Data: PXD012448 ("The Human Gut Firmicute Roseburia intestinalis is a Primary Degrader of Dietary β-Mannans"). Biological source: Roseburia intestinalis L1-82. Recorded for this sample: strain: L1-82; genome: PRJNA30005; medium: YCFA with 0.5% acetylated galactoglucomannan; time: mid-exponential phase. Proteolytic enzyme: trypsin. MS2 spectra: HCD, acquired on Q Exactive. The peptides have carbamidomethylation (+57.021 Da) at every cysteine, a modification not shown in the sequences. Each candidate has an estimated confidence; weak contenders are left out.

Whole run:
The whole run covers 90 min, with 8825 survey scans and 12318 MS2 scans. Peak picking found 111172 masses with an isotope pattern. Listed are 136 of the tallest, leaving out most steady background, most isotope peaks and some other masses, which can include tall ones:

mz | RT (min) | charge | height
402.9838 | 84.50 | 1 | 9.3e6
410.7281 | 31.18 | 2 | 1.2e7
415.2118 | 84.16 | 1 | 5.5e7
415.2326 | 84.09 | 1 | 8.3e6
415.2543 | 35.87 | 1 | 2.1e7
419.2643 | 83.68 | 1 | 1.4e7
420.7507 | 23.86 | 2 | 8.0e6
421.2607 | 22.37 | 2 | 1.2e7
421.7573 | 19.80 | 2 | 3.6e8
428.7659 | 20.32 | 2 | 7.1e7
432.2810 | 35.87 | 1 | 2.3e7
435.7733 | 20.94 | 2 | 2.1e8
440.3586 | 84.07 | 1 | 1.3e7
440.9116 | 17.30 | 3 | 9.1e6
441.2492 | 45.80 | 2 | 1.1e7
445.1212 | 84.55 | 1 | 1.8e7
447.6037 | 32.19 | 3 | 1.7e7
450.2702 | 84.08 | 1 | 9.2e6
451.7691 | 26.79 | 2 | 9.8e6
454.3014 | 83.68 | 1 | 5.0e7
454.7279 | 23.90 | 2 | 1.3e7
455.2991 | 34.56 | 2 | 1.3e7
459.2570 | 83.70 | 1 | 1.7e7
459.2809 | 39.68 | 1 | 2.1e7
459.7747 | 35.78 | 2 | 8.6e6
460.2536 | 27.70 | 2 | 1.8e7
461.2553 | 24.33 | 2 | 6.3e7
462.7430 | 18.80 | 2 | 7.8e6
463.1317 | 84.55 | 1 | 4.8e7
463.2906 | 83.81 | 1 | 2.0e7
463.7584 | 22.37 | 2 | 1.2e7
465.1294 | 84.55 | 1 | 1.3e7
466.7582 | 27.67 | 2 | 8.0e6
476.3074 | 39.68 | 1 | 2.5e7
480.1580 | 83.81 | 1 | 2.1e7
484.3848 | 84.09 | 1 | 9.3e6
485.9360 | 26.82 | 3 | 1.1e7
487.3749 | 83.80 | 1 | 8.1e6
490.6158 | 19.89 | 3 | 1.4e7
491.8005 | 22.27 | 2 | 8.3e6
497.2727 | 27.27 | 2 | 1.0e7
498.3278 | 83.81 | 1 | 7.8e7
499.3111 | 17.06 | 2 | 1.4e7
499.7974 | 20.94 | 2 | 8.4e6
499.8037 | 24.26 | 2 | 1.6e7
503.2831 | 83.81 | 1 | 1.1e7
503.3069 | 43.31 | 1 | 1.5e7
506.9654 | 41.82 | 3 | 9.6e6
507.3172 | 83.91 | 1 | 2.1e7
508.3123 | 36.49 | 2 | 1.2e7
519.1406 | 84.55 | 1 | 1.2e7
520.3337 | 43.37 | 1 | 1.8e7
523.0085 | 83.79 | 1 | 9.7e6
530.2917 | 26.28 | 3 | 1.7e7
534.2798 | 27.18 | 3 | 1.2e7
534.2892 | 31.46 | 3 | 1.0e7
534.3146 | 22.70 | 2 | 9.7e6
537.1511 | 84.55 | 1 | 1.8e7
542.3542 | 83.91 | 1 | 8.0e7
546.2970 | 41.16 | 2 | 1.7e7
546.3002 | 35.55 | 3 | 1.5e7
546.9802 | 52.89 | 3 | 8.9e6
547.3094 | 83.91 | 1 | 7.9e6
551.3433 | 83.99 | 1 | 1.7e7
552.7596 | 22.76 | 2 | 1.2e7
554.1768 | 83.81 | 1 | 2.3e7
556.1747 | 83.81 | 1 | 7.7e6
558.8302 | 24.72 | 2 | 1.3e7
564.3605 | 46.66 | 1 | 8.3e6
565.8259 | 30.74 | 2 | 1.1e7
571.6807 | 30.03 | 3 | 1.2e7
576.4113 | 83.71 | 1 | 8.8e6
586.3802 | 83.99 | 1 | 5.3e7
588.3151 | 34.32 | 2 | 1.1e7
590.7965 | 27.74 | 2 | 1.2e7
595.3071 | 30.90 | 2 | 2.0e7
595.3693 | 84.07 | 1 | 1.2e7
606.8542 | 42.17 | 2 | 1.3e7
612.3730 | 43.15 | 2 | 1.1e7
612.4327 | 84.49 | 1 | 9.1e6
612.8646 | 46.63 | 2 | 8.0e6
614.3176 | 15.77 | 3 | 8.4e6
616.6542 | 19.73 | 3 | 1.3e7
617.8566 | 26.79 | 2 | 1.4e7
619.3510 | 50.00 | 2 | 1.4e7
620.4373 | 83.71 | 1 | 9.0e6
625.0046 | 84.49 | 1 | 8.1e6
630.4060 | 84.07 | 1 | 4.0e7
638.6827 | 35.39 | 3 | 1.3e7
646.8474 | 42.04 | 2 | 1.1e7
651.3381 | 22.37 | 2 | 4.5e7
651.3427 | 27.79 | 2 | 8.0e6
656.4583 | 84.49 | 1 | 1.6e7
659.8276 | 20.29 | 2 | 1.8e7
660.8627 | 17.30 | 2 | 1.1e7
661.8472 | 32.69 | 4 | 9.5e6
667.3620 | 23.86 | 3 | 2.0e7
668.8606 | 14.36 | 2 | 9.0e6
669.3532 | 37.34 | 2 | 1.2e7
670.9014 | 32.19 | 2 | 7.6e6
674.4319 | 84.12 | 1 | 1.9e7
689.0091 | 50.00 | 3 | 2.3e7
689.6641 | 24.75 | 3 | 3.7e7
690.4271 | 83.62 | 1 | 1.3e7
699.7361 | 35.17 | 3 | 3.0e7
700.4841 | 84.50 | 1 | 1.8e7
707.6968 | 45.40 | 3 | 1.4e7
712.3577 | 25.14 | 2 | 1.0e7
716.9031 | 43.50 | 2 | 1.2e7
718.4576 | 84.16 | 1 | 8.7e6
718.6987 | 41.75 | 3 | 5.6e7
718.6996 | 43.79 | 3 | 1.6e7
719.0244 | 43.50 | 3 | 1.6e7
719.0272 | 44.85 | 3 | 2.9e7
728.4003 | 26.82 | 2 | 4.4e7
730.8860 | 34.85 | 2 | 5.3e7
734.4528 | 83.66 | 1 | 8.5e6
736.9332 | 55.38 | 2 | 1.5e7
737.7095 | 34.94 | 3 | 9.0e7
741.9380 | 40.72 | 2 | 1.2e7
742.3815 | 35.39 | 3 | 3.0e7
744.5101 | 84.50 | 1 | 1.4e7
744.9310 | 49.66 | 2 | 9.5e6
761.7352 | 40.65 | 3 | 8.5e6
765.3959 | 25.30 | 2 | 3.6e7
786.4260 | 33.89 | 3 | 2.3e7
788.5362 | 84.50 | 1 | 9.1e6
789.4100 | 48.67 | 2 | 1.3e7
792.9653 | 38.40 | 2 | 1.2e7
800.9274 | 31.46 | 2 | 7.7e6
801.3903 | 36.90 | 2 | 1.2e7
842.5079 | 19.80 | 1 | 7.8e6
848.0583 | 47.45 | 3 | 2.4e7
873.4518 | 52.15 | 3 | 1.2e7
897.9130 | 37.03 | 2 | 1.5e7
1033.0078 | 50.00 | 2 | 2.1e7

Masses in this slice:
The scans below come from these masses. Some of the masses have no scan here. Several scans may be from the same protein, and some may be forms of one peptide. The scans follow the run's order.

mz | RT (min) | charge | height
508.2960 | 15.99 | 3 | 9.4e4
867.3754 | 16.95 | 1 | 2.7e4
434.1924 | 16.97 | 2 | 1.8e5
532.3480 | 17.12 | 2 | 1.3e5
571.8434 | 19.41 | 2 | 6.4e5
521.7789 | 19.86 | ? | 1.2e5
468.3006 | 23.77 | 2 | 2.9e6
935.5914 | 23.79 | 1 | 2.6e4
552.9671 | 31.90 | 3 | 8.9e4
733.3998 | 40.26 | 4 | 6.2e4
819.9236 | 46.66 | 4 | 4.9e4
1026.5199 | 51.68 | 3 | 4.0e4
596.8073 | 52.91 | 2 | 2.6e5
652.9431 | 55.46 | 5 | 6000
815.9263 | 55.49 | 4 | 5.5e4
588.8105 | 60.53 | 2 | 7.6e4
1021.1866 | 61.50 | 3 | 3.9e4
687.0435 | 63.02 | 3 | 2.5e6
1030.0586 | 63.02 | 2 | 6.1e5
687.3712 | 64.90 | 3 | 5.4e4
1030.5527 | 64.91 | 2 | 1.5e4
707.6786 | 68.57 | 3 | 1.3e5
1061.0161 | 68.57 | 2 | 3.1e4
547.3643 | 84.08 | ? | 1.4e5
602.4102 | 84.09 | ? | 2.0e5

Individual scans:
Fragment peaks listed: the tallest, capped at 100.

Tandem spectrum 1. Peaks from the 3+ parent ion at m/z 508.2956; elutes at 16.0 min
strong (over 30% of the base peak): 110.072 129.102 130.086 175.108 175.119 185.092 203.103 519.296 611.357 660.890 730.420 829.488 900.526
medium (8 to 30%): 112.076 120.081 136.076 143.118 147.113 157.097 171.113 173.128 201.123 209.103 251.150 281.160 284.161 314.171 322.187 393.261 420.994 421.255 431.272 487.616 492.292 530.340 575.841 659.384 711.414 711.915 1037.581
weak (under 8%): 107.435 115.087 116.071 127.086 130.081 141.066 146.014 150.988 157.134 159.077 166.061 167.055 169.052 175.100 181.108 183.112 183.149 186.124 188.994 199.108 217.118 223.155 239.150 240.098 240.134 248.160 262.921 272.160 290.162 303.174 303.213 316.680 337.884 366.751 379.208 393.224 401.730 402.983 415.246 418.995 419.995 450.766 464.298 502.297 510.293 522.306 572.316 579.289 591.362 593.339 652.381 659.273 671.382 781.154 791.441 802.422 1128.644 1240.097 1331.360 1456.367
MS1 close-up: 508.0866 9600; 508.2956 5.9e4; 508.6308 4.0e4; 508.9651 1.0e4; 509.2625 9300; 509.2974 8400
Potential peptides:
1. TTVALHAVAEVQKR | confident, 99%
Protein: Protein RecA (recA, C7GC99)
Assigned peaks: [(175.12, "y1"), (303.21, "y2"), (431.27, "y3"), (530.34, "y4"), (659.38, "y5"), (730.42, "y6"), (829.49, "y7"), (415.25, "y7^2+"), (900.53, "y8"), (450.77, "y8^2+"), (1037.58, "y9"), (519.30, "y9^2+"), (575.84, "y10^2+"), (611.36, "y11^2+"), (660.89, "y12^2+"), (711.41, "y13^2+"), (203.10, "b2"), (510.29, "y9-H2O^2+"), (652.38, "y12-NH3^2+"), (185.09, "b2-H2O"), (284.16, "b3-H2O"), (303.17, "b6-H2O^2+"), (175.11, "a2"), (143.12, "VA-CO internal"), (171.11, "VA internal"), (173.13, "TV-CO internal"), (181.11, "HA-CO internal"), (183.11, "TV-H2O internal"), (201.12, "TV internal"), (209.10, "HA internal"), (223.16, "LH-CO internal"), (251.15, "LH internal"), (272.16, "TVA internal"), (322.19, "ALH internal"), (379.21, "HAVA internal"), (393.22, "ALHA internal"), (421.26, "VALH internal"), (110.07, "imm H"), (711.92, "y13^2+ isotope")]

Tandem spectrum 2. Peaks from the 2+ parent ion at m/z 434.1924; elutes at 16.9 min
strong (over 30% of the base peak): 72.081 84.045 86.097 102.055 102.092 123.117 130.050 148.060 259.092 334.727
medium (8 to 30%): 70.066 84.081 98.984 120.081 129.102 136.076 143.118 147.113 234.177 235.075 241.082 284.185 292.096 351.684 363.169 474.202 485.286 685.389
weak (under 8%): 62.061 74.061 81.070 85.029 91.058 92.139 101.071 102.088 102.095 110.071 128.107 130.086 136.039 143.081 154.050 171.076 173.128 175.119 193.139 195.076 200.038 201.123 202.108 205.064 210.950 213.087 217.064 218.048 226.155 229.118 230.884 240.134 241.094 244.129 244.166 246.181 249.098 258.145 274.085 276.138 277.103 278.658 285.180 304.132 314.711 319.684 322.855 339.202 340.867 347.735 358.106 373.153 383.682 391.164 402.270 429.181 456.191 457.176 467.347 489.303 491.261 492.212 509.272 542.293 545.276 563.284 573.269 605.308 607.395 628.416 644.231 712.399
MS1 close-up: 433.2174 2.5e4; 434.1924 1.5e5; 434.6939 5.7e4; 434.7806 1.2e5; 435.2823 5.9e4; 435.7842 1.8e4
Potential peptides:
1. SM(+15.99)GVTVEE | confident, 99%
Protein: Large ribosomal subunit protein uL11 (rplK, C7G6S6)
Assigned peaks: [(148.06, "y1"), (277.10, "y2"), (235.08, "b2"), (292.10, "b3"), (391.16, "b4"), (492.21, "b5"), (130.05, "y1-H2O"), (259.09, "y2-H2O"), (171.08, "b2-CH4SO"), (217.06, "b2-H2O"), (274.09, "b3-H2O"), (373.15, "b4-H2O"), (474.20, "b5-H2O"), (573.27, "b6-H2O"), (363.17, "a4"), (240.13, "GVT-H2O internal"), (258.15, "GVT internal"), (304.13, "M(+15.99)GV internal"), (72.08, "imm V"), (74.06, "imm T"), (84.05, "imm E-H2O"), (102.06, "imm E")]

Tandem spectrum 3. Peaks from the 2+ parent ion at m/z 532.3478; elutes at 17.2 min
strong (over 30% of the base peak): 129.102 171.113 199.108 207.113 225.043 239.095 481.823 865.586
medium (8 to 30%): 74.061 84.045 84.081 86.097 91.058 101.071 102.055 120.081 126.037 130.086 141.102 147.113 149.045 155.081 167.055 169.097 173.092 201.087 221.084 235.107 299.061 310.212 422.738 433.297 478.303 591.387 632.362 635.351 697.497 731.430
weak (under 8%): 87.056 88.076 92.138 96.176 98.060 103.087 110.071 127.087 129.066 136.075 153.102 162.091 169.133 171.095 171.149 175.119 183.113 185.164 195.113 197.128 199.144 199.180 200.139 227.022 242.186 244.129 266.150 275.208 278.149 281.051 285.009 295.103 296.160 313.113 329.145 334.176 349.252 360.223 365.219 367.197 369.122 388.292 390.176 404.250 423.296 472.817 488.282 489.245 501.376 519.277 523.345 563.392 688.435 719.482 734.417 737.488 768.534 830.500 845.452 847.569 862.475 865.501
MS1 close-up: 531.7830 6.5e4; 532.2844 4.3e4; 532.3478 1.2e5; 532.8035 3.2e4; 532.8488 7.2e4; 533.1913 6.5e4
Potential peptides:
1. TPPAPVLIKK | confident, 99%
Protein: Large ribosomal subunit protein uL11 (rplK, C7G6S6)
Assigned peaks: [(147.11, "y1"), (275.21, "y2"), (388.29, "y3"), (501.38, "y4"), (697.50, "y6"), (349.25, "y6^2+"), (768.53, "y7"), (865.59, "y8"), (433.30, "y8^2+"), (481.82, "y9^2+"), (199.11, "b2"), (296.16, "b3"), (367.20, "b4"), (129.10, "y1-H2O"), (130.09, "y1-NH3"), (278.15, "b3-H2O"), (74.06, "a1"), (171.11, "a2"), (523.35, "prec-H2O^2+"), (266.15, "PPA internal"), (310.21, "PVL internal"), (365.22, "PAPV internal"), (423.30, "PVLI internal"), (478.30, "PAPVL internal"), (591.39, "PAPVLI internal"), (84.08, "imm K-NH3"), (86.10, "imm L/I")]

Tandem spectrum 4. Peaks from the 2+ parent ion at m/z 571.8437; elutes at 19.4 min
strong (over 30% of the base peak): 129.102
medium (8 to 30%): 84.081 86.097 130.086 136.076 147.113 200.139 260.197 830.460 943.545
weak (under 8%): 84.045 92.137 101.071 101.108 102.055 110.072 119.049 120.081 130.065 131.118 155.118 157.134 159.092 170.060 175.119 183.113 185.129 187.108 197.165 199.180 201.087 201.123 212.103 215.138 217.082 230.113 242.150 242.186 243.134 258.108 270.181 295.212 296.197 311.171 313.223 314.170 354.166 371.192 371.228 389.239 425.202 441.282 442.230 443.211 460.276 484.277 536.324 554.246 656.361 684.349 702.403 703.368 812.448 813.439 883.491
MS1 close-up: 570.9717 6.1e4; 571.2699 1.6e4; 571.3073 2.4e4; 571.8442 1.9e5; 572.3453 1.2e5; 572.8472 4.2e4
Potential peptides:
1. AKLQEIAELK | confident, 99%
Protein: Large ribosomal subunit protein uL11 (rplK, C7G6S6)
Assigned peaks: [(147.11, "y1"), (260.20, "y2"), (389.24, "y3"), (460.28, "y4"), (702.40, "y6"), (830.46, "y7"), (943.55, "y8"), (536.32, "y9^2+"), (200.14, "b2"), (313.22, "b3"), (441.28, "b4"), (883.49, "b8"), (129.10, "y1-H2O"), (130.09, "y1-NH3"), (242.19, "y2-H2O"), (371.23, "y3-H2O"), (812.45, "y7-H2O"), (813.44, "y7-NH3"), (183.11, "b2-NH3"), (295.21, "b3-H2O"), (296.20, "b3-NH3"), (157.13, "IA-CO internal"), (185.13, "IA internal"), (201.09, "AE internal"), (215.14, "EI-CO internal"), (230.11, "QE-CO internal"), (242.15, "LQ internal"), (243.13, "EI internal"), (258.11, "QE internal"), (314.17, "EIA internal"), (371.19, "LQE internal"), (442.23, "QEIA internal"), (443.21, "EIAE internal"), (484.28, "LQEI internal"), (84.05, "imm E-H2O"), (84.08, "imm K-NH3"), (86.10, "imm L/I"), (101.07, "imm Q"), (101.11, "imm K"), (102.06, "imm E")]

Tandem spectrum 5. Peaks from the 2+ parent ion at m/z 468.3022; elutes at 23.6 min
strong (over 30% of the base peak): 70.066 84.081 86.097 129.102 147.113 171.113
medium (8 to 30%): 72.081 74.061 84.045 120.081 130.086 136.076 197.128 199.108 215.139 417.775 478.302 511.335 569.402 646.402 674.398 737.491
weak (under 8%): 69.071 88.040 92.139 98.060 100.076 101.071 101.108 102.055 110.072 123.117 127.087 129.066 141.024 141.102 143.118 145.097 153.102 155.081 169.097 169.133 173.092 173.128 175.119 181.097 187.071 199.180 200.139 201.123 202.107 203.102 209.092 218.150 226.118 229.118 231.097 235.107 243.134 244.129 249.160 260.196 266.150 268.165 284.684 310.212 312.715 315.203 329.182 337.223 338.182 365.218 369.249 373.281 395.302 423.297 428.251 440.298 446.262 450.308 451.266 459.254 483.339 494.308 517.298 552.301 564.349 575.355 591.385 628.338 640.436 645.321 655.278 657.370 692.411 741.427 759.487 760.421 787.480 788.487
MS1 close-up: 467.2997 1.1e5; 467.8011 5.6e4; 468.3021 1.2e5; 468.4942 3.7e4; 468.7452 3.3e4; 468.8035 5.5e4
Relative to scan 3, the neutral mass is about 128.09 Da lighter. The peaks in common include that scan's b2 and y1. Shifted by that mass: that scan's y3 to 260.20 (y2 here), y4 to 373.28 (y3 here), y6 to 569.40 (y5 here), y7 to 640.44 (y6 here), y8 to 737.49 (y7 here).
Potential peptides:
1. TPPAPVLIK | confident, 99%
Protein: Large ribosomal subunit protein uL11 (rplK, C7G6S6)
Assigned peaks: [(147.11, "y1"), (260.20, "y2"), (373.28, "y3"), (569.40, "y5"), (640.44, "y6"), (737.49, "y7"), (369.25, "y7^2+"), (417.78, "y8^2+"), (199.11, "b2"), (129.10, "y1-H2O"), (130.09, "y1-NH3"), (181.10, "b2-H2O"), (74.06, "a1"), (171.11, "a2"), (268.17, "a3"), (141.10, "PA-CO internal"), (169.10, "PA internal"), (169.13, "PV-CO internal"), (197.13, "PV internal"), (266.15, "PPA internal"), (310.21, "PVL internal"), (365.22, "PAPV internal"), (423.30, "PVLI internal"), (478.30, "PAPVL internal"), (575.36, "PPAPVL internal"), (591.39, "PAPVLI internal"), (70.07, "imm P"), (72.08, "imm V"), (84.08, "imm K-NH3"), (86.10, "imm L/I"), (101.11, "imm K")]
Further peaks fit a co-eluting peptide: M(+15.99)TDKYITEIDKAVEAK, 4+, precursor 468.49. Ions: y2 218.15, y4 446.26, y5 517.30, b5 655.28, y7 760.42

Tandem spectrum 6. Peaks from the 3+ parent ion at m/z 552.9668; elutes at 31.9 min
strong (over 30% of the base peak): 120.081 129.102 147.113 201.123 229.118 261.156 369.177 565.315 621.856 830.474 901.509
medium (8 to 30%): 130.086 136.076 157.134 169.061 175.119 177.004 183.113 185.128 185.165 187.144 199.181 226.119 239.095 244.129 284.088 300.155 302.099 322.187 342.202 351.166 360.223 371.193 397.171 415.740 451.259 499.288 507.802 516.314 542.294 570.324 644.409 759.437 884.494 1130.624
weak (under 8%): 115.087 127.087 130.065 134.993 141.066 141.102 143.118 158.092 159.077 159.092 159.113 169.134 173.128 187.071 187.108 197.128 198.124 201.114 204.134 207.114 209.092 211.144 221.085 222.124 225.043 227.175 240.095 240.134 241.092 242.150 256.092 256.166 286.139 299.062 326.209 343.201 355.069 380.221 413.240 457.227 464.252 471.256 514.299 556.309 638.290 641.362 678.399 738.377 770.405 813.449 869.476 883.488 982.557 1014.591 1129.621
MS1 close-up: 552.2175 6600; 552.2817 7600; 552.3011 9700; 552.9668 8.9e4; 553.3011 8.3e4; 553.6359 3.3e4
Potential peptides:
1. EGDILDLAADKGVVNK | confident, 99%
Protein: Protein RecA (recA, C7GC99)
Assigned peaks: [(147.11, "y1"), (261.16, "y2"), (360.22, "y3"), (516.31, "y5"), (644.41, "y6"), (759.44, "y7"), (380.22, "y7^2+"), (830.47, "y8"), (415.74, "y8^2+"), (901.51, "y9"), (451.26, "y9^2+"), (1014.59, "y10"), (507.80, "y10^2+"), (1129.62, "y11"), (565.32, "y11^2+"), (621.86, "y12^2+"), (678.40, "y13^2+"), (187.07, "b2"), (302.10, "b3"), (129.10, "y1-H2O"), (130.09, "y1-NH3"), (244.13, "y2-NH3"), (343.20, "y3-NH3"), (499.29, "y5-NH3"), (813.45, "y8-NH3"), (556.31, "y11-H2O^2+"), (169.06, "b2-H2O"), (284.09, "b3-H2O"), (397.17, "b4-H2O"), (159.08, "a2"), (157.13, "LA-CO internal"), (185.13, "LA internal"), (199.18, "IL-CO internal"), (201.12, "DI-CO internal"), (227.18, "IL internal"), (229.12, "DI internal"), (256.17, "LAA internal"), (286.14, "GDI internal"), (300.16, "DLA internal"), (342.20, "DIL internal"), (371.19, "DLAA internal"), (413.24, "LDLA internal"), (457.23, "DILD internal"), (1130.62, "y11 isotope")]

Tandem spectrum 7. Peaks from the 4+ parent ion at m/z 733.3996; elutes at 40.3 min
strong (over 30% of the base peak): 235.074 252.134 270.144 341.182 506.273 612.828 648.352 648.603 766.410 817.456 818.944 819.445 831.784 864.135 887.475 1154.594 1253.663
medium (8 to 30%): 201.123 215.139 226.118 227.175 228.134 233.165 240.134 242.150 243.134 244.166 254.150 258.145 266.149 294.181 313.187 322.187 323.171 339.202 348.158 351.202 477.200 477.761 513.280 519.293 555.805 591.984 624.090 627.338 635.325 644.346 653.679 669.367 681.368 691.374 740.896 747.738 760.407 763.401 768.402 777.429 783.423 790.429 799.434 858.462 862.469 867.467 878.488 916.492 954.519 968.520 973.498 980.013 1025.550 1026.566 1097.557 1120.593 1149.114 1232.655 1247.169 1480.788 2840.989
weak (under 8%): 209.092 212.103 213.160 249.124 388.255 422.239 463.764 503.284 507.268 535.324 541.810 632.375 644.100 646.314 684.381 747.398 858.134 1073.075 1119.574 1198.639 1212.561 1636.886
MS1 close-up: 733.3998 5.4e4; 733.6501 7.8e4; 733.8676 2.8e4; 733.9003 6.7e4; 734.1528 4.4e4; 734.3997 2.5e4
Potential peptides:
1. ATPAPPVGPALGQHGVNIVEFTK(+14.02)QFNAR | probable, 90%
Protein: Large ribosomal subunit protein uL11 (rplK, C7G6S6)
Assigned peaks: [(507.27, "y4"), (635.33, "y5"), (777.43, "y6"), (878.49, "y7"), (1025.55, "y8"), (513.28, "y8^2+"), (1154.59, "y9"), (1253.66, "y10"), (627.34, "y10^2+"), (1480.79, "y12"), (740.90, "y12^2+"), (790.43, "y13^2+"), (1636.89, "y14"), (818.94, "y14^2+"), (887.48, "y15^2+"), (591.98, "y15^3+"), (980.01, "y17^2+"), (653.68, "y17^3+"), (1120.59, "y20^2+"), (747.40, "y20^3+"), (1149.11, "y21^2+"), (766.41, "y21^3+"), (1198.64, "y22^2+"), (799.43, "y22^3+"), (1247.17, "y23^2+"), (831.78, "y23^3+"), (864.14, "y24^3+"), (270.14, "b3"), (341.18, "b4"), (691.37, "b8"), (760.41, "y6-NH3"), (252.13, "b3-H2O"), (323.17, "b4-H2O"), (242.15, "a3"), (313.19, "a4"), (213.16, "IV internal"), (226.12, "GPA internal"), (228.13, "NI internal"), (244.17, "TK(+14.02) internal"), (249.12, "FT internal"), (254.15, "PVG internal"), (266.15, "PAP internal"), (294.18, "PPV internal"), (339.20, "GPAL internal"), (351.20, "PPVG internal"), (422.24, "PVGPA internal"), (519.29, "FTK(+14.02)Q internal"), (535.32, "PVGPAL internal"), (819.45, "y14^2+ isotope")]

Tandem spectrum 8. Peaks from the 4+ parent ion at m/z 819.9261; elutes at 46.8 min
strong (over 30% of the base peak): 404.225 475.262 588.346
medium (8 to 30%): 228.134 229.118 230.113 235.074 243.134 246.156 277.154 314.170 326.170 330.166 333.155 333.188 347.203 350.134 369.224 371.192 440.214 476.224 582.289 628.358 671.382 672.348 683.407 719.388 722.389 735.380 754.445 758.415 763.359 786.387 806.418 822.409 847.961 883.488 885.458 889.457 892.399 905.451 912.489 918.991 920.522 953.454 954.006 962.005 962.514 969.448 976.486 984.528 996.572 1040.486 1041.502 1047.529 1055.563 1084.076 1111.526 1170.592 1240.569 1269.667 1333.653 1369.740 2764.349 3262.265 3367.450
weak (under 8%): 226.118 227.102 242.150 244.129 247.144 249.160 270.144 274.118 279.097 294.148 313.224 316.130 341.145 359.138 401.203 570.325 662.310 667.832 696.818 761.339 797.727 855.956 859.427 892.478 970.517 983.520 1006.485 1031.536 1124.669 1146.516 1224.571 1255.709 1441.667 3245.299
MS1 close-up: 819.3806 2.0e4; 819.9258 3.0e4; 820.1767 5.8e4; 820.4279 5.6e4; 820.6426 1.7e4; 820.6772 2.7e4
Potential peptides:
1. AKLQEIAELKMPDLNAASLEAAM(+15.99)SM(+15.99)IAGTAR | confident, 99%
Protein: Large ribosomal subunit protein uL11 (rplK, C7G6S6)
Assigned peaks: [(246.16, "y2"), (347.20, "y3"), (404.23, "y4"), (475.26, "y5"), (588.35, "y6"), (735.38, "y7"), (822.41, "y8"), (969.45, "y9"), (1040.49, "y10"), (1111.53, "y11"), (1240.57, "y12"), (905.45, "y18^2+"), (313.22, "b3"), (570.33, "b5"), (683.41, "b6"), (754.45, "b7"), (883.49, "b8"), (996.57, "b9"), (1124.67, "b10"), (1255.71, "b11"), (628.36, "b11^2+"), (847.96, "b15^2+"), (918.99, "b17^2+"), (962.51, "b18^2+"), (671.38, "y7-CH4SO"), (758.42, "y8-CH4SO"), (476.22, "y9-H2O^2+"), (976.49, "y10-CH4SO"), (1047.53, "y11-CH4SO"), (277.15, "b5-NH3^2+"), (954.01, "b18-NH3^2+"), (228.13, "LN internal"), (229.12, "DL internal"), (230.11, "AAS internal"), (235.07, "M(+15.99)S internal"), (242.15, "LQ internal"), (243.13, "EI internal"), (314.17, "EIA internal"), (326.17, "PDL internal"), (330.17, "SLE internal"), (371.19, "LQE internal"), (401.20, "ASLE internal"), (440.21, "PDLN internal"), (582.29, "PDLNAA internal")]

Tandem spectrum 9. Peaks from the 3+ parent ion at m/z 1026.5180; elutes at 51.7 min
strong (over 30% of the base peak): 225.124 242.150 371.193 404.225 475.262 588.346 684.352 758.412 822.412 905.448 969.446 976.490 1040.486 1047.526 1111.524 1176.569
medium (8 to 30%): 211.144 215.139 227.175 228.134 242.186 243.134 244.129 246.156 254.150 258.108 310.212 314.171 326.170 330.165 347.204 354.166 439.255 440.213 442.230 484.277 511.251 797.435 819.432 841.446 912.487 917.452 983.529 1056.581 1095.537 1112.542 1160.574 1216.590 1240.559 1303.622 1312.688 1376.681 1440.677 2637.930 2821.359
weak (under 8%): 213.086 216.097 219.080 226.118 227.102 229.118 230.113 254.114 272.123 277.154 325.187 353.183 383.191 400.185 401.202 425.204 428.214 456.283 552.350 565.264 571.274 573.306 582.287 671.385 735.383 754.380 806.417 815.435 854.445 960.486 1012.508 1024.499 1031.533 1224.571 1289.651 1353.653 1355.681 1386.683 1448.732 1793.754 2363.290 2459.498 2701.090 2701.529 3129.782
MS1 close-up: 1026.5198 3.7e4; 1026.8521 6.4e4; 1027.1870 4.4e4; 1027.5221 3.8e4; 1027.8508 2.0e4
Compared with scan 8, the neutral mass is about 199.14 Da lighter. Recurring here: scan 8's y6, y7, y8, y9, y10, y11, y12 and y18^2+. Shifted by that mass: that scan's b5 to 371.19 (b3 here), b6 to 484.28 (b4 here), b8 to 684.35 (b6 here), b9 to 797.44 (b7 here), b11 to 1056.58 (b9 here).
Potential peptides:
1. LQEIAELKMPDLNAASLEAAM(+15.99)SM(+15.99)IAGTAR | confident, 99%
Protein: Large ribosomal subunit protein uL11 (rplK, C7G6S6)
Assigned peaks: [(246.16, "y2"), (347.20, "y3"), (404.23, "y4"), (475.26, "y5"), (588.35, "y6"), (735.38, "y7"), (822.41, "y8"), (969.45, "y9"), (1040.49, "y10"), (1111.52, "y11"), (1240.56, "y12"), (1353.65, "y13"), (1440.68, "y14"), (905.45, "y18^2+"), (242.15, "b2"), (371.19, "b3"), (484.28, "b4"), (684.35, "b6"), (797.44, "b7"), (1056.58, "b9"), (819.43, "b15^2+"), (671.39, "y7-CH4SO"), (758.41, "y8-CH4SO"), (976.49, "y10-CH4SO"), (1047.53, "y11-CH4SO"), (1176.57, "y12-CH4SO"), (1289.65, "y13-CH4SO"), (1376.68, "y14-CH4SO"), (225.12, "b2-NH3"), (353.18, "b3-H2O"), (354.17, "b3-NH3"), (456.28, "a4"), (213.09, "PD internal"), (215.14, "EI-CO internal"), (219.08, "AM(+15.99) internal"), (228.13, "LN internal"), (229.12, "DL internal"), (230.11, "AAS internal"), (242.19, "LK internal"), (243.13, "EI internal"), (254.11, "EAA-H2O internal"), (258.11, "QE internal"), (272.12, "EAA internal"), (314.17, "EIA internal"), (326.17, "PDL internal"), (330.17, "SLE internal"), (401.20, "ASLE internal"), (440.21, "PDLN internal"), (442.23, "QEIA internal"), (511.25, "PDLNA internal"), (582.29, "PDLNAA internal")]

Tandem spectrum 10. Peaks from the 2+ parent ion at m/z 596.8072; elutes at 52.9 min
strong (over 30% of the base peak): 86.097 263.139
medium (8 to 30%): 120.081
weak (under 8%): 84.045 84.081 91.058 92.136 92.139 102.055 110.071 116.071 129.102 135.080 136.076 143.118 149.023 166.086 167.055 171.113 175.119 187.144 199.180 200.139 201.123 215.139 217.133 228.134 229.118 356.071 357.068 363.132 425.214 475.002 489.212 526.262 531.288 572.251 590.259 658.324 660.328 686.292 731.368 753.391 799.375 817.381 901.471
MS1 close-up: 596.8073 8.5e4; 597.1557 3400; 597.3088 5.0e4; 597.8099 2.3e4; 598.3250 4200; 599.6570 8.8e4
Potential peptides:
1. ITGGM(+15.99)GGLGGLPF | likely, 70%
Protein: Nucleoid-associated protein RIL182_00158 (RIL182_00158, C7GFD4), if the peptide is right
Assigned peaks: [(166.09, "y1"), (263.14, "y2"), (215.14, "b2"), (590.26, "b7"), (817.38, "b10"), (526.26, "b7-CH4SO"), (572.25, "b7-H2O"), (753.39, "b10-CH4SO"), (799.38, "b10-H2O"), (187.14, "a2"), (143.12, "GL-CO internal"), (171.11, "GL internal"), (228.13, "GGL internal"), (363.13, "TGGM(+15.99) internal"), (86.10, "imm L/I"), (120.08, "imm F")]

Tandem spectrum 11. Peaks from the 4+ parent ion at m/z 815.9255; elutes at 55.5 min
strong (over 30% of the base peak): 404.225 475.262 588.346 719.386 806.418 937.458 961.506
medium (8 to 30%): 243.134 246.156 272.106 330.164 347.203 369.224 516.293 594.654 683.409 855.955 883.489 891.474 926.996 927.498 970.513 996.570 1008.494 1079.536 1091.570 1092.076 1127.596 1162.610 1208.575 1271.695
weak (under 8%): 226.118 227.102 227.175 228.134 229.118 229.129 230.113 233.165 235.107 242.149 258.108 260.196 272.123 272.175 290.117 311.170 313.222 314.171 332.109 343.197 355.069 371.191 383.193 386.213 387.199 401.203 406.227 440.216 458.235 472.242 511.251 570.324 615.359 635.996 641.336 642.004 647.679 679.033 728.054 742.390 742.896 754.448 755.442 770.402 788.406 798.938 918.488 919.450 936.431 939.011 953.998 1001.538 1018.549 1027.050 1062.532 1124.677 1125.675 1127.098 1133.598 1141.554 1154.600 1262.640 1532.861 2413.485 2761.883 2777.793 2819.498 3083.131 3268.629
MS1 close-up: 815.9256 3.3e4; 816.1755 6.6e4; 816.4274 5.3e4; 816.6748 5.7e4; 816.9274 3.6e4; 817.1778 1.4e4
Compared with scan 8, this peptide measures about 16.00 Da lighter. The peaks in common include that scan's b8, b9, b10, y2, y3, y4, y5 and y6. Moved by the same mass: scan 8's y7 to 719.39, y8 to 806.42.
Potential peptides:
1. AKLQEIAELKM(+15.99)PDLNAASLEAAMSMIAGTAR | confident, 99%
Protein: Large ribosomal subunit protein uL11 (rplK, C7G6S6)
Assigned peaks: [(246.16, "y2"), (347.20, "y3"), (404.23, "y4"), (475.26, "y5"), (588.35, "y6"), (719.39, "y7"), (806.42, "y8"), (937.46, "y9"), (1008.49, "y10"), (1079.54, "y11"), (1208.58, "y12"), (313.22, "b3"), (570.32, "b5"), (683.41, "b6"), (754.45, "b7"), (883.49, "b8"), (996.57, "b9"), (1124.68, "b10"), (1271.70, "b11"), (742.39, "b13^2+"), (798.94, "b14^2+"), (855.96, "b15^2+"), (891.47, "b16^2+"), (594.65, "b16^3+"), (927.00, "b17^2+"), (970.51, "b18^2+"), (1027.05, "b19^2+"), (1091.57, "b20^2+"), (728.05, "b20^3+"), (1127.10, "b21^2+"), (1162.61, "b22^2+"), (229.13, "y2-NH3"), (386.21, "y4-H2O"), (387.20, "y4-NH3"), (458.24, "y5-NH3"), (788.41, "y8-H2O"), (919.45, "y9-H2O"), (1532.86, "b14-CH4SO"), (918.49, "b17-NH3^2+"), (961.51, "b18-H2O^2+"), (1018.55, "b19-NH3^2+"), (1262.64, "b24-H2O^2+"), (228.13, "LN internal"), (229.12, "DL internal"), (230.11, "AAS internal"), (242.15, "LQ internal"), (243.13, "EI internal"), (258.11, "QE internal"), (272.11, "AMS-H2O internal"), (272.12, "EAA internal"), (290.12, "AMS internal"), (314.17, "EIA internal"), (330.16, "SLE internal"), (343.20, "AASL internal"), (371.19, "LQE internal"), (401.20, "ASLE internal"), (440.22, "PDLN internal"), (511.25, "PDLNA internal"), (742.90, "b13^2+ isotope"), (927.50, "b17^2+ isotope"), (1092.08, "b20^2+ isotope"), (1125.68, "b10 isotope"), (1127.60, "b21^2+ isotope")]

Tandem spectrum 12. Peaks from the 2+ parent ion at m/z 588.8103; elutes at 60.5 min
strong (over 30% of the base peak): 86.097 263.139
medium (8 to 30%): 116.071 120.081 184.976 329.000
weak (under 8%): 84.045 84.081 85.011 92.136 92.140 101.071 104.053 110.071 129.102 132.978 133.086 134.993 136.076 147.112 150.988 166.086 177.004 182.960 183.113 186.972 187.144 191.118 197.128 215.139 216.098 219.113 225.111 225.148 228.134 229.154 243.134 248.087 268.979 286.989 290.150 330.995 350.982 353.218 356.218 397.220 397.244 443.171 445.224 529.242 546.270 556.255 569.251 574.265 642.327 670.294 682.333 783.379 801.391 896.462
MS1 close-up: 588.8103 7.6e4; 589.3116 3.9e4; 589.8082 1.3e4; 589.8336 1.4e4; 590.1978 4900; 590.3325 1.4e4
Potential peptides:
1. ITGGMGGLGGLPF | likely, 80%
Protein: Nucleoid-associated protein RIL182_00158 (RIL182_00158, C7GFD4), if the peptide is right
Assigned peaks: [(166.09, "y1"), (263.14, "y2"), (215.14, "b2"), (574.27, "b7"), (801.39, "b10"), (197.13, "b2-H2O"), (556.26, "b7-H2O"), (783.38, "b10-H2O"), (896.46, "b11-H2O"), (187.14, "a2"), (546.27, "a7"), (216.10, "TGG internal"), (228.13, "GGL internal"), (86.10, "imm L/I"), (104.05, "imm M"), (120.08, "imm F")]

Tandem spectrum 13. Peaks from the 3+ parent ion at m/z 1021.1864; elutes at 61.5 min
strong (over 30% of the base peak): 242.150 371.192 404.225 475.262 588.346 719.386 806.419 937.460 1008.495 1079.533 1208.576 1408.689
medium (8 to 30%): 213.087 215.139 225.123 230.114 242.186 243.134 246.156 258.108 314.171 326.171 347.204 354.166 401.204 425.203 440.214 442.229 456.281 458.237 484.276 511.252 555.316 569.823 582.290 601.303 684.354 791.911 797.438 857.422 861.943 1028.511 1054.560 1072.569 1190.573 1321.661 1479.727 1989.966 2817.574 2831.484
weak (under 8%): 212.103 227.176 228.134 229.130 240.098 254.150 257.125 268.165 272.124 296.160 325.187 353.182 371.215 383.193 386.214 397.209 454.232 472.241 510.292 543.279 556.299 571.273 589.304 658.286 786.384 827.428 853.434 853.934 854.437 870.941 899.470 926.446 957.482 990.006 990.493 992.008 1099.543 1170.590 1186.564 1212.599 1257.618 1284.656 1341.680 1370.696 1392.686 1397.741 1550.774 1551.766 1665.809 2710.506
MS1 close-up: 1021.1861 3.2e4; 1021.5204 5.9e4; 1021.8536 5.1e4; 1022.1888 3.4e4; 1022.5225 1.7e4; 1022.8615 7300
Against scan 9, this peptide measures about 15.99 Da lighter. The peaks in common include that scan's b4, b6, b7, y2, y3, y4, y5 and y6. Moved by the same mass: scan 9's y7 to 719.39, y8 to 806.42.
Potential peptides:
1. LQEIAELKM(+15.99)PDLNAASLEAAMSMIAGTAR | confident, 99%
Protein: Large ribosomal subunit protein uL11 (rplK, C7G6S6)
Assigned peaks: [(246.16, "y2"), (347.20, "y3"), (404.23, "y4"), (475.26, "y5"), (588.35, "y6"), (719.39, "y7"), (806.42, "y8"), (937.46, "y9"), (1008.50, "y10"), (1079.53, "y11"), (1208.58, "y12"), (1321.66, "y13"), (1408.69, "y14"), (1479.73, "y15"), (1550.77, "y16"), (1989.97, "y20"), (242.15, "b2"), (371.19, "b3"), (484.28, "b4"), (555.32, "b5"), (684.35, "b6"), (797.44, "b7"), (1072.57, "b9"), (1284.66, "b11"), (1397.74, "b12"), (791.91, "b14^2+"), (827.43, "b15^2+"), (870.94, "b16^2+"), (992.01, "b18^2+"), (229.13, "y2-NH3"), (386.21, "y4-H2O"), (458.24, "y5-NH3"), (990.49, "y10-H2O"), (1190.57, "y12-H2O"), (225.12, "b2-NH3"), (353.18, "b3-H2O"), (354.17, "b3-NH3"), (1054.56, "b9-H2O"), (861.94, "b16-H2O^2+"), (456.28, "a4"), (212.10, "AAS-H2O internal"), (213.09, "PD internal"), (215.14, "EI-CO internal"), (228.13, "LN internal"), (230.11, "AAS internal"), (240.10, "QE-H2O internal"), (242.19, "LK internal"), (243.13, "EI internal"), (257.13, "NAA internal"), (258.11, "QE internal"), (272.12, "EAA internal"), (296.16, "EIA-H2O internal"), (314.17, "EIA internal"), (326.17, "PDL internal"), (401.20, "ASLE internal"), (440.21, "PDLN internal"), (442.23, "QEIA internal"), (511.25, "PDLNA internal"), (582.29, "PDLNAA internal"), (1551.77, "y16 isotope")]

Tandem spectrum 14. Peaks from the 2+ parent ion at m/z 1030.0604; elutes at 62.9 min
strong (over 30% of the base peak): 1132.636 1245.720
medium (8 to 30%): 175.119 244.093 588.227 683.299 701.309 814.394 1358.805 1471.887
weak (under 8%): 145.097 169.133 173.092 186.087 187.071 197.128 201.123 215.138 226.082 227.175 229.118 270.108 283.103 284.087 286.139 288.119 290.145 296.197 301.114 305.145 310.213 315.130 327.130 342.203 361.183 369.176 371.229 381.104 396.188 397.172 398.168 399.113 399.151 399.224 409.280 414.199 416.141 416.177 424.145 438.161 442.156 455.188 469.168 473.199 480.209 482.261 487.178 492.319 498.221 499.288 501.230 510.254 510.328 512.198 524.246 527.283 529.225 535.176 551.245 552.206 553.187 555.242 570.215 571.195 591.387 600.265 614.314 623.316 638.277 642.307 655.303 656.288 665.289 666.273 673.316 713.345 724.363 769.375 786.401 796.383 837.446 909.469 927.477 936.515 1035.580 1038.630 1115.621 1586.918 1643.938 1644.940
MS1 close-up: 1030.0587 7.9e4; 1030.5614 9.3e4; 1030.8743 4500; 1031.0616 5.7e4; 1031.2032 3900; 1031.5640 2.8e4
Potential peptides:
1. TADQGDLIIPVVITVYADR | confident, 99%
Protein: Large ribosomal subunit protein uL11 (rplK, C7G6S6)
Assigned peaks: [(175.12, "y1"), (290.15, "y2"), (361.18, "y3"), (524.25, "y4"), (623.32, "y5"), (724.36, "y6"), (837.45, "y7"), (936.52, "y8"), (1035.58, "y9"), (1132.64, "y10"), (1245.72, "y11"), (1358.81, "y12"), (1471.89, "y13"), (1586.92, "y14"), (1643.94, "y15"), (173.09, "b2"), (288.12, "b3"), (416.18, "b4"), (473.20, "b5"), (588.23, "b6"), (701.31, "b7"), (814.39, "b8"), (927.48, "b9"), (270.11, "b3-H2O"), (398.17, "b4-H2O"), (399.15, "b4-NH3"), (455.19, "b5-H2O"), (570.22, "b6-H2O"), (571.20, "b6-NH3"), (683.30, "b7-H2O"), (796.38, "b8-H2O"), (909.47, "b9-H2O"), (145.10, "a2"), (673.32, "a7"), (786.40, "a8"), (169.13, "PV-CO internal"), (186.09, "QG internal"), (187.07, "AD internal"), (197.13, "PV internal"), (201.12, "TV internal"), (215.14, "IT internal"), (227.18, "LI internal"), (229.12, "DL internal"), (244.09, "DQ internal"), (286.14, "GDL internal"), (296.20, "PVV internal"), (301.11, "DQG internal"), (310.21, "IPV internal"), (315.13, "ADQ internal"), (342.20, "DLI internal"), (399.22, "GDLI internal"), (409.28, "IPVV internal"), (414.20, "QGDL internal"), (416.14, "DQGD internal"), (510.33, "PVVIT internal"), (1644.94, "y15 isotope")]

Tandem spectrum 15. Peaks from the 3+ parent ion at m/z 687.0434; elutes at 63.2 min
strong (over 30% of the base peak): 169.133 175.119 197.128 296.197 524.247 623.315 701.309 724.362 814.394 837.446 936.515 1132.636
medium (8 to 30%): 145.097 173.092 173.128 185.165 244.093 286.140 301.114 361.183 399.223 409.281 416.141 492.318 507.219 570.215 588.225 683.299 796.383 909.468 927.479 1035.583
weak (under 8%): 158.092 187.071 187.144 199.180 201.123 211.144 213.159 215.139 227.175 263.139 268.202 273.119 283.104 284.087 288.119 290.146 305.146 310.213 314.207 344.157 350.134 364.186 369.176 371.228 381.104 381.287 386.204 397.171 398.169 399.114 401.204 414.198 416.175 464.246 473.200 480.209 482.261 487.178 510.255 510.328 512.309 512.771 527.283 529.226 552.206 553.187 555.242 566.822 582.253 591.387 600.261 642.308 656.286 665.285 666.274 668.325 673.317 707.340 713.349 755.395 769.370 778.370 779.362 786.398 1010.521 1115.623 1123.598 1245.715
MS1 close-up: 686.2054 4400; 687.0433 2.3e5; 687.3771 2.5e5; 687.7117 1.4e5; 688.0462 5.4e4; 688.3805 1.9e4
The same neutral mass as scan 14, in a different charge state and at about the same time. Recurring here: scan 14's y4, y5, y6, y7, y8, y9, y10 and y11.
Potential peptides:
1. TADQGDLIIPVVITVYADR | confident, 99%
Protein: Large ribosomal subunit protein uL11 (rplK, C7G6S6)
Assigned peaks: [(175.12, "y1"), (290.15, "y2"), (361.18, "y3"), (524.25, "y4"), (623.32, "y5"), (724.36, "y6"), (837.45, "y7"), (936.52, "y8"), (1035.58, "y9"), (1132.64, "y10"), (566.82, "y10^2+"), (1245.72, "y11"), (173.09, "b2"), (288.12, "b3"), (416.18, "b4"), (473.20, "b5"), (588.23, "b6"), (701.31, "b7"), (814.39, "b8"), (927.48, "b9"), (1123.60, "b11"), (158.09, "y1-NH3"), (273.12, "y2-NH3"), (344.16, "y3-NH3"), (507.22, "y4-NH3"), (707.34, "y6-NH3"), (398.17, "b4-H2O"), (570.22, "b6-H2O"), (683.30, "b7-H2O"), (796.38, "b8-H2O"), (909.47, "b9-H2O"), (145.10, "a2"), (673.32, "a7"), (786.40, "a8"), (169.13, "PV-CO internal"), (173.13, "TV-CO internal"), (185.17, "VI-CO internal"), (187.07, "AD internal"), (187.14, "IT-CO internal"), (197.13, "PV internal"), (199.18, "LI-CO internal"), (201.12, "TV internal"), (211.14, "IP internal"), (213.16, "VI internal"), (215.14, "IT internal"), (227.18, "LI internal"), (244.09, "DQ internal"), (263.14, "VY internal"), (286.14, "GDL internal"), (296.20, "PVV internal"), (301.11, "DQG internal"), (310.21, "IPV internal"), (314.21, "VIT internal"), (350.13, "YAD internal"), (364.19, "TVY internal"), (399.22, "GDLI internal"), (409.28, "IPVV internal"), (414.20, "QGDL internal"), (416.14, "DQGD internal"), (510.33, "PVVIT internal")]

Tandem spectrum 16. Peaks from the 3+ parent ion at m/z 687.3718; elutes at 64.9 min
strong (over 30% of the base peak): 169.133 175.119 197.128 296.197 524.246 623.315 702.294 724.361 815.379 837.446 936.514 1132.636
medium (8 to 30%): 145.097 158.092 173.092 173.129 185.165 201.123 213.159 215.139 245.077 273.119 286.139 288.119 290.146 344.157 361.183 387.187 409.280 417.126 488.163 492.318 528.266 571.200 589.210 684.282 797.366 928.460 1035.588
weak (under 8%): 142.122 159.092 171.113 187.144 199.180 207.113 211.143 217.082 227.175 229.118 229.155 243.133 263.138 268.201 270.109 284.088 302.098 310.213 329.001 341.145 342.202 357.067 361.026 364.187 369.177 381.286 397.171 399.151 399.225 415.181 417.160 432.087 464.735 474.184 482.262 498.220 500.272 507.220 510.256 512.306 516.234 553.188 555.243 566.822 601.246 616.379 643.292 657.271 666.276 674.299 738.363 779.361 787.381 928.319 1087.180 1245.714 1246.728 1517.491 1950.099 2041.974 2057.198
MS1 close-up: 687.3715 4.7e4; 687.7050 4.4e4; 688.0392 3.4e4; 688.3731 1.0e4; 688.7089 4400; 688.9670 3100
Relative to scan 15, this peptide measures about 0.99 Da heavier. Shared peaks include scan 15's y5, y6, y7, y8, y9, y10, y10^2+ and y11. Shifted by that mass: that scan's b4 to 417.16, b5 to 474.18, b6 to 589.21, b7 to 702.29, b8 to 815.38.
Potential peptides:
1. TADQ(+0.98)GDLIIPVVITVYADR | confident, 99%
Protein: Large ribosomal subunit protein uL11 (rplK, C7G6S6)
Assigned peaks: [(175.12, "y1"), (290.15, "y2"), (361.18, "y3"), (524.25, "y4"), (623.32, "y5"), (724.36, "y6"), (837.45, "y7"), (936.51, "y8"), (1035.59, "y9"), (1132.64, "y10"), (566.82, "y10^2+"), (1245.71, "y11"), (173.09, "b2"), (288.12, "b3"), (417.16, "b4"), (474.18, "b5"), (589.21, "b6"), (702.29, "b7"), (815.38, "b8"), (928.46, "b9"), (158.09, "y1-NH3"), (273.12, "y2-NH3"), (344.16, "y3-NH3"), (507.22, "y4-NH3"), (270.11, "b3-H2O"), (399.15, "b4-H2O"), (571.20, "b6-H2O"), (684.28, "b7-H2O"), (797.37, "b8-H2O"), (145.10, "a2"), (674.30, "a7"), (787.38, "a8"), (169.13, "PV-CO internal"), (173.13, "TV-CO internal"), (185.17, "VI-CO internal"), (187.14, "IT-CO internal"), (197.13, "PV internal"), (199.18, "LI-CO internal"), (201.12, "TV internal"), (211.14, "IP internal"), (213.16, "VI internal"), (215.14, "IT internal"), (217.08, "DQ(+0.98)-CO internal"), (227.18, "LI internal"), (229.12, "DL internal"), (245.08, "DQ(+0.98) internal"), (263.14, "VY internal"), (286.14, "GDL internal"), (296.20, "PVV internal"), (302.10, "DQ(+0.98)G internal"), (310.21, "IPV internal"), (342.20, "DLI internal"), (364.19, "TVY internal"), (399.23, "GDLI internal"), (409.28, "IPVV internal"), (415.18, "Q(+0.98)GDL internal"), (417.13, "DQ(+0.98)GD internal"), (1246.73, "y11 isotope")]

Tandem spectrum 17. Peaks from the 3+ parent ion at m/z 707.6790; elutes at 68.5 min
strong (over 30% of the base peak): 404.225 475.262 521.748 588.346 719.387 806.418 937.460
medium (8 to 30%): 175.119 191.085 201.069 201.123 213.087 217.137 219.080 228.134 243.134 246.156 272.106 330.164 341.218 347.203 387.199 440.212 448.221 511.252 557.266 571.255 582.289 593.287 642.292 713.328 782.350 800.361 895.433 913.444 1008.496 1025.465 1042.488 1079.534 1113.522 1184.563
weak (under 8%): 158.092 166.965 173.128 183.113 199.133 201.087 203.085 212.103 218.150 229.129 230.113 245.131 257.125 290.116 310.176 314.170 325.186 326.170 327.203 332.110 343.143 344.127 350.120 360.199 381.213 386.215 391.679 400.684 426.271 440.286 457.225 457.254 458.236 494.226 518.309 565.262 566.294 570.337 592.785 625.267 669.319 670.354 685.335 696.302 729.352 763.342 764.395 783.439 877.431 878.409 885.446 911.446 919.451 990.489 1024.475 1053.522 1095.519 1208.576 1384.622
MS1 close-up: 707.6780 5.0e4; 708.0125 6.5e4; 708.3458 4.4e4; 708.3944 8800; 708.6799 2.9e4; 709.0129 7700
Compared with scan 13, this peptide measures about 940.52 Da lighter. Shared peaks include that scan's y5, y6, y7, y8, y9, y10, y11 and y12. Moved by the same mass: scan 13's b11 to 344.13 (b3 here).
Potential peptides:
1. MPDLNAASLEAAMSMIAGTAR | confident, 98%
Protein: Large ribosomal subunit protein uL11 (rplK, C7G6S6)
Assigned peaks: [(175.12, "y1"), (246.16, "y2"), (347.20, "y3"), (404.23, "y4"), (475.26, "y5"), (588.35, "y6"), (719.39, "y7"), (360.20, "y7^2+"), (806.42, "y8"), (937.46, "y9"), (1008.50, "y10"), (1079.53, "y11"), (1208.58, "y12"), (344.13, "b3"), (571.26, "b5"), (642.29, "b6"), (713.33, "b7"), (800.36, "b8"), (913.44, "b9"), (1042.49, "b10"), (1113.52, "b11"), (1184.56, "b12"), (158.09, "y1-NH3"), (229.13, "y2-NH3"), (386.22, "y4-H2O"), (387.20, "y4-NH3"), (457.25, "y5-H2O"), (458.24, "y5-NH3"), (570.34, "y6-H2O"), (919.45, "y9-H2O"), (990.49, "y10-H2O"), (625.27, "b6-NH3"), (696.30, "b7-NH3"), (782.35, "b8-H2O"), (895.43, "b9-H2O"), (1024.48, "b10-H2O"), (1025.47, "b10-NH3"), (1095.52, "b11-H2O"), (1384.62, "b14-H2O"), (685.34, "a7"), (885.45, "a9"), (173.13, "SL-CO internal"), (183.11, "SL-H2O internal"), (191.09, "MS-CO internal"), (201.07, "MS-H2O internal"), (201.09, "EA internal"), (201.12, "SL internal"), (203.09, "AM internal"), (212.10, "AAS-H2O internal"), (213.09, "PD internal"), (217.14, "MI-CO internal"), (219.08, "MS internal"), (228.13, "LN internal"), (230.11, "AAS internal"), (243.13, "LE internal"), (245.13, "MI internal"), (257.13, "NAA internal"), (272.11, "AMS-H2O internal"), (290.12, "AMS internal"), (314.17, "LEA internal"), (326.17, "PDL internal"), (330.16, "SLE internal"), (332.11, "MSM-H2O internal"), (350.12, "MSM internal"), (440.21, "PDLN internal"), (511.25, "PDLNA internal"), (582.29, "PDLNAA internal")]

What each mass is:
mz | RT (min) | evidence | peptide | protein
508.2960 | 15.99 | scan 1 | TTVALHAVAEVQKR | recA
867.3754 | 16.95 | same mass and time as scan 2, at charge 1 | SM(+15.99)GVTVEE | rplK
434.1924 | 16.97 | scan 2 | SM(+15.99)GVTVEE | rplK
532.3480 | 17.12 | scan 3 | TPPAPVLIKK | rplK
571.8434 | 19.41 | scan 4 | AKLQEIAELK | rplK
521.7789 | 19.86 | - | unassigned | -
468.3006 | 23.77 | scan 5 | TPPAPVLIK | rplK
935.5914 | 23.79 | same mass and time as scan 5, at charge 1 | TPPAPVLIK | rplK
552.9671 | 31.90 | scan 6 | EGDILDLAADKGVVNK | recA
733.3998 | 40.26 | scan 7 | ATPAPPVGPALGQHGVNIVEFTK(+14.02)QFNAR | rplK
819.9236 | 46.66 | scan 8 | AKLQEIAELKMPDLNAASLEAAM(+15.99)SM(+15.99)IAGTAR | rplK
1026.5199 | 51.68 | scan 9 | LQEIAELKMPDLNAASLEAAM(+15.99)SM(+15.99)IAGTAR | rplK
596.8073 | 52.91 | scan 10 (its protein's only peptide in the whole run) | ITGGM(+15.99)GGLGGLPF (uncertain) | Nucleoid-associated protein RIL182_00158 (C7GFD4), if the peptide is right (rests on one peptide)
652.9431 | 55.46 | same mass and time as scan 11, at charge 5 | AKLQEIAELKM(+15.99)PDLNAASLEAAMSMIAGTAR | rplK
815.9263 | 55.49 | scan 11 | AKLQEIAELKM(+15.99)PDLNAASLEAAMSMIAGTAR | rplK
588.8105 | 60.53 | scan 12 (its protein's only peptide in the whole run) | ITGGMGGLGGLPF (uncertain) | Nucleoid-associated protein RIL182_00158 (C7GFD4), if the peptide is right (rests on one peptide)
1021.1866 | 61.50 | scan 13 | LQEIAELKM(+15.99)PDLNAASLEAAMSMIAGTAR | rplK
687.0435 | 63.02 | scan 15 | TADQGDLIIPVVITVYADR | rplK
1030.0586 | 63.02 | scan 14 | TADQGDLIIPVVITVYADR | rplK
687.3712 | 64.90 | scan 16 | TADQ(+0.98)GDLIIPVVITVYADR | rplK
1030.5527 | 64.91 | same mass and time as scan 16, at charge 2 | TADQ(+0.98)GDLIIPVVITVYADR | rplK
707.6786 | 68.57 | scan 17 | MPDLNAASLEAAMSMIAGTAR | rplK
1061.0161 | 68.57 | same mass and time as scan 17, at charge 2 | MPDLNAASLEAAMSMIAGTAR | rplK
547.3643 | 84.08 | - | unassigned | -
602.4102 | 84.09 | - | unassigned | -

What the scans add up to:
- Scans 1 and 6: 2 peptides of Protein RecA (recA, C7GC99). These scans cover residues 85-98 and 283-298 of its 387 residues.
- Scans 2, 3, 4, 5, 7, 8, 9, 11, 13, 14, 15, 16 and 17: 9 peptides of Large ribosomal subunit protein uL11 (rplK, C7G6S6). These scans cover residues 18-64, 72-81 and 103-141 of its 141 residues.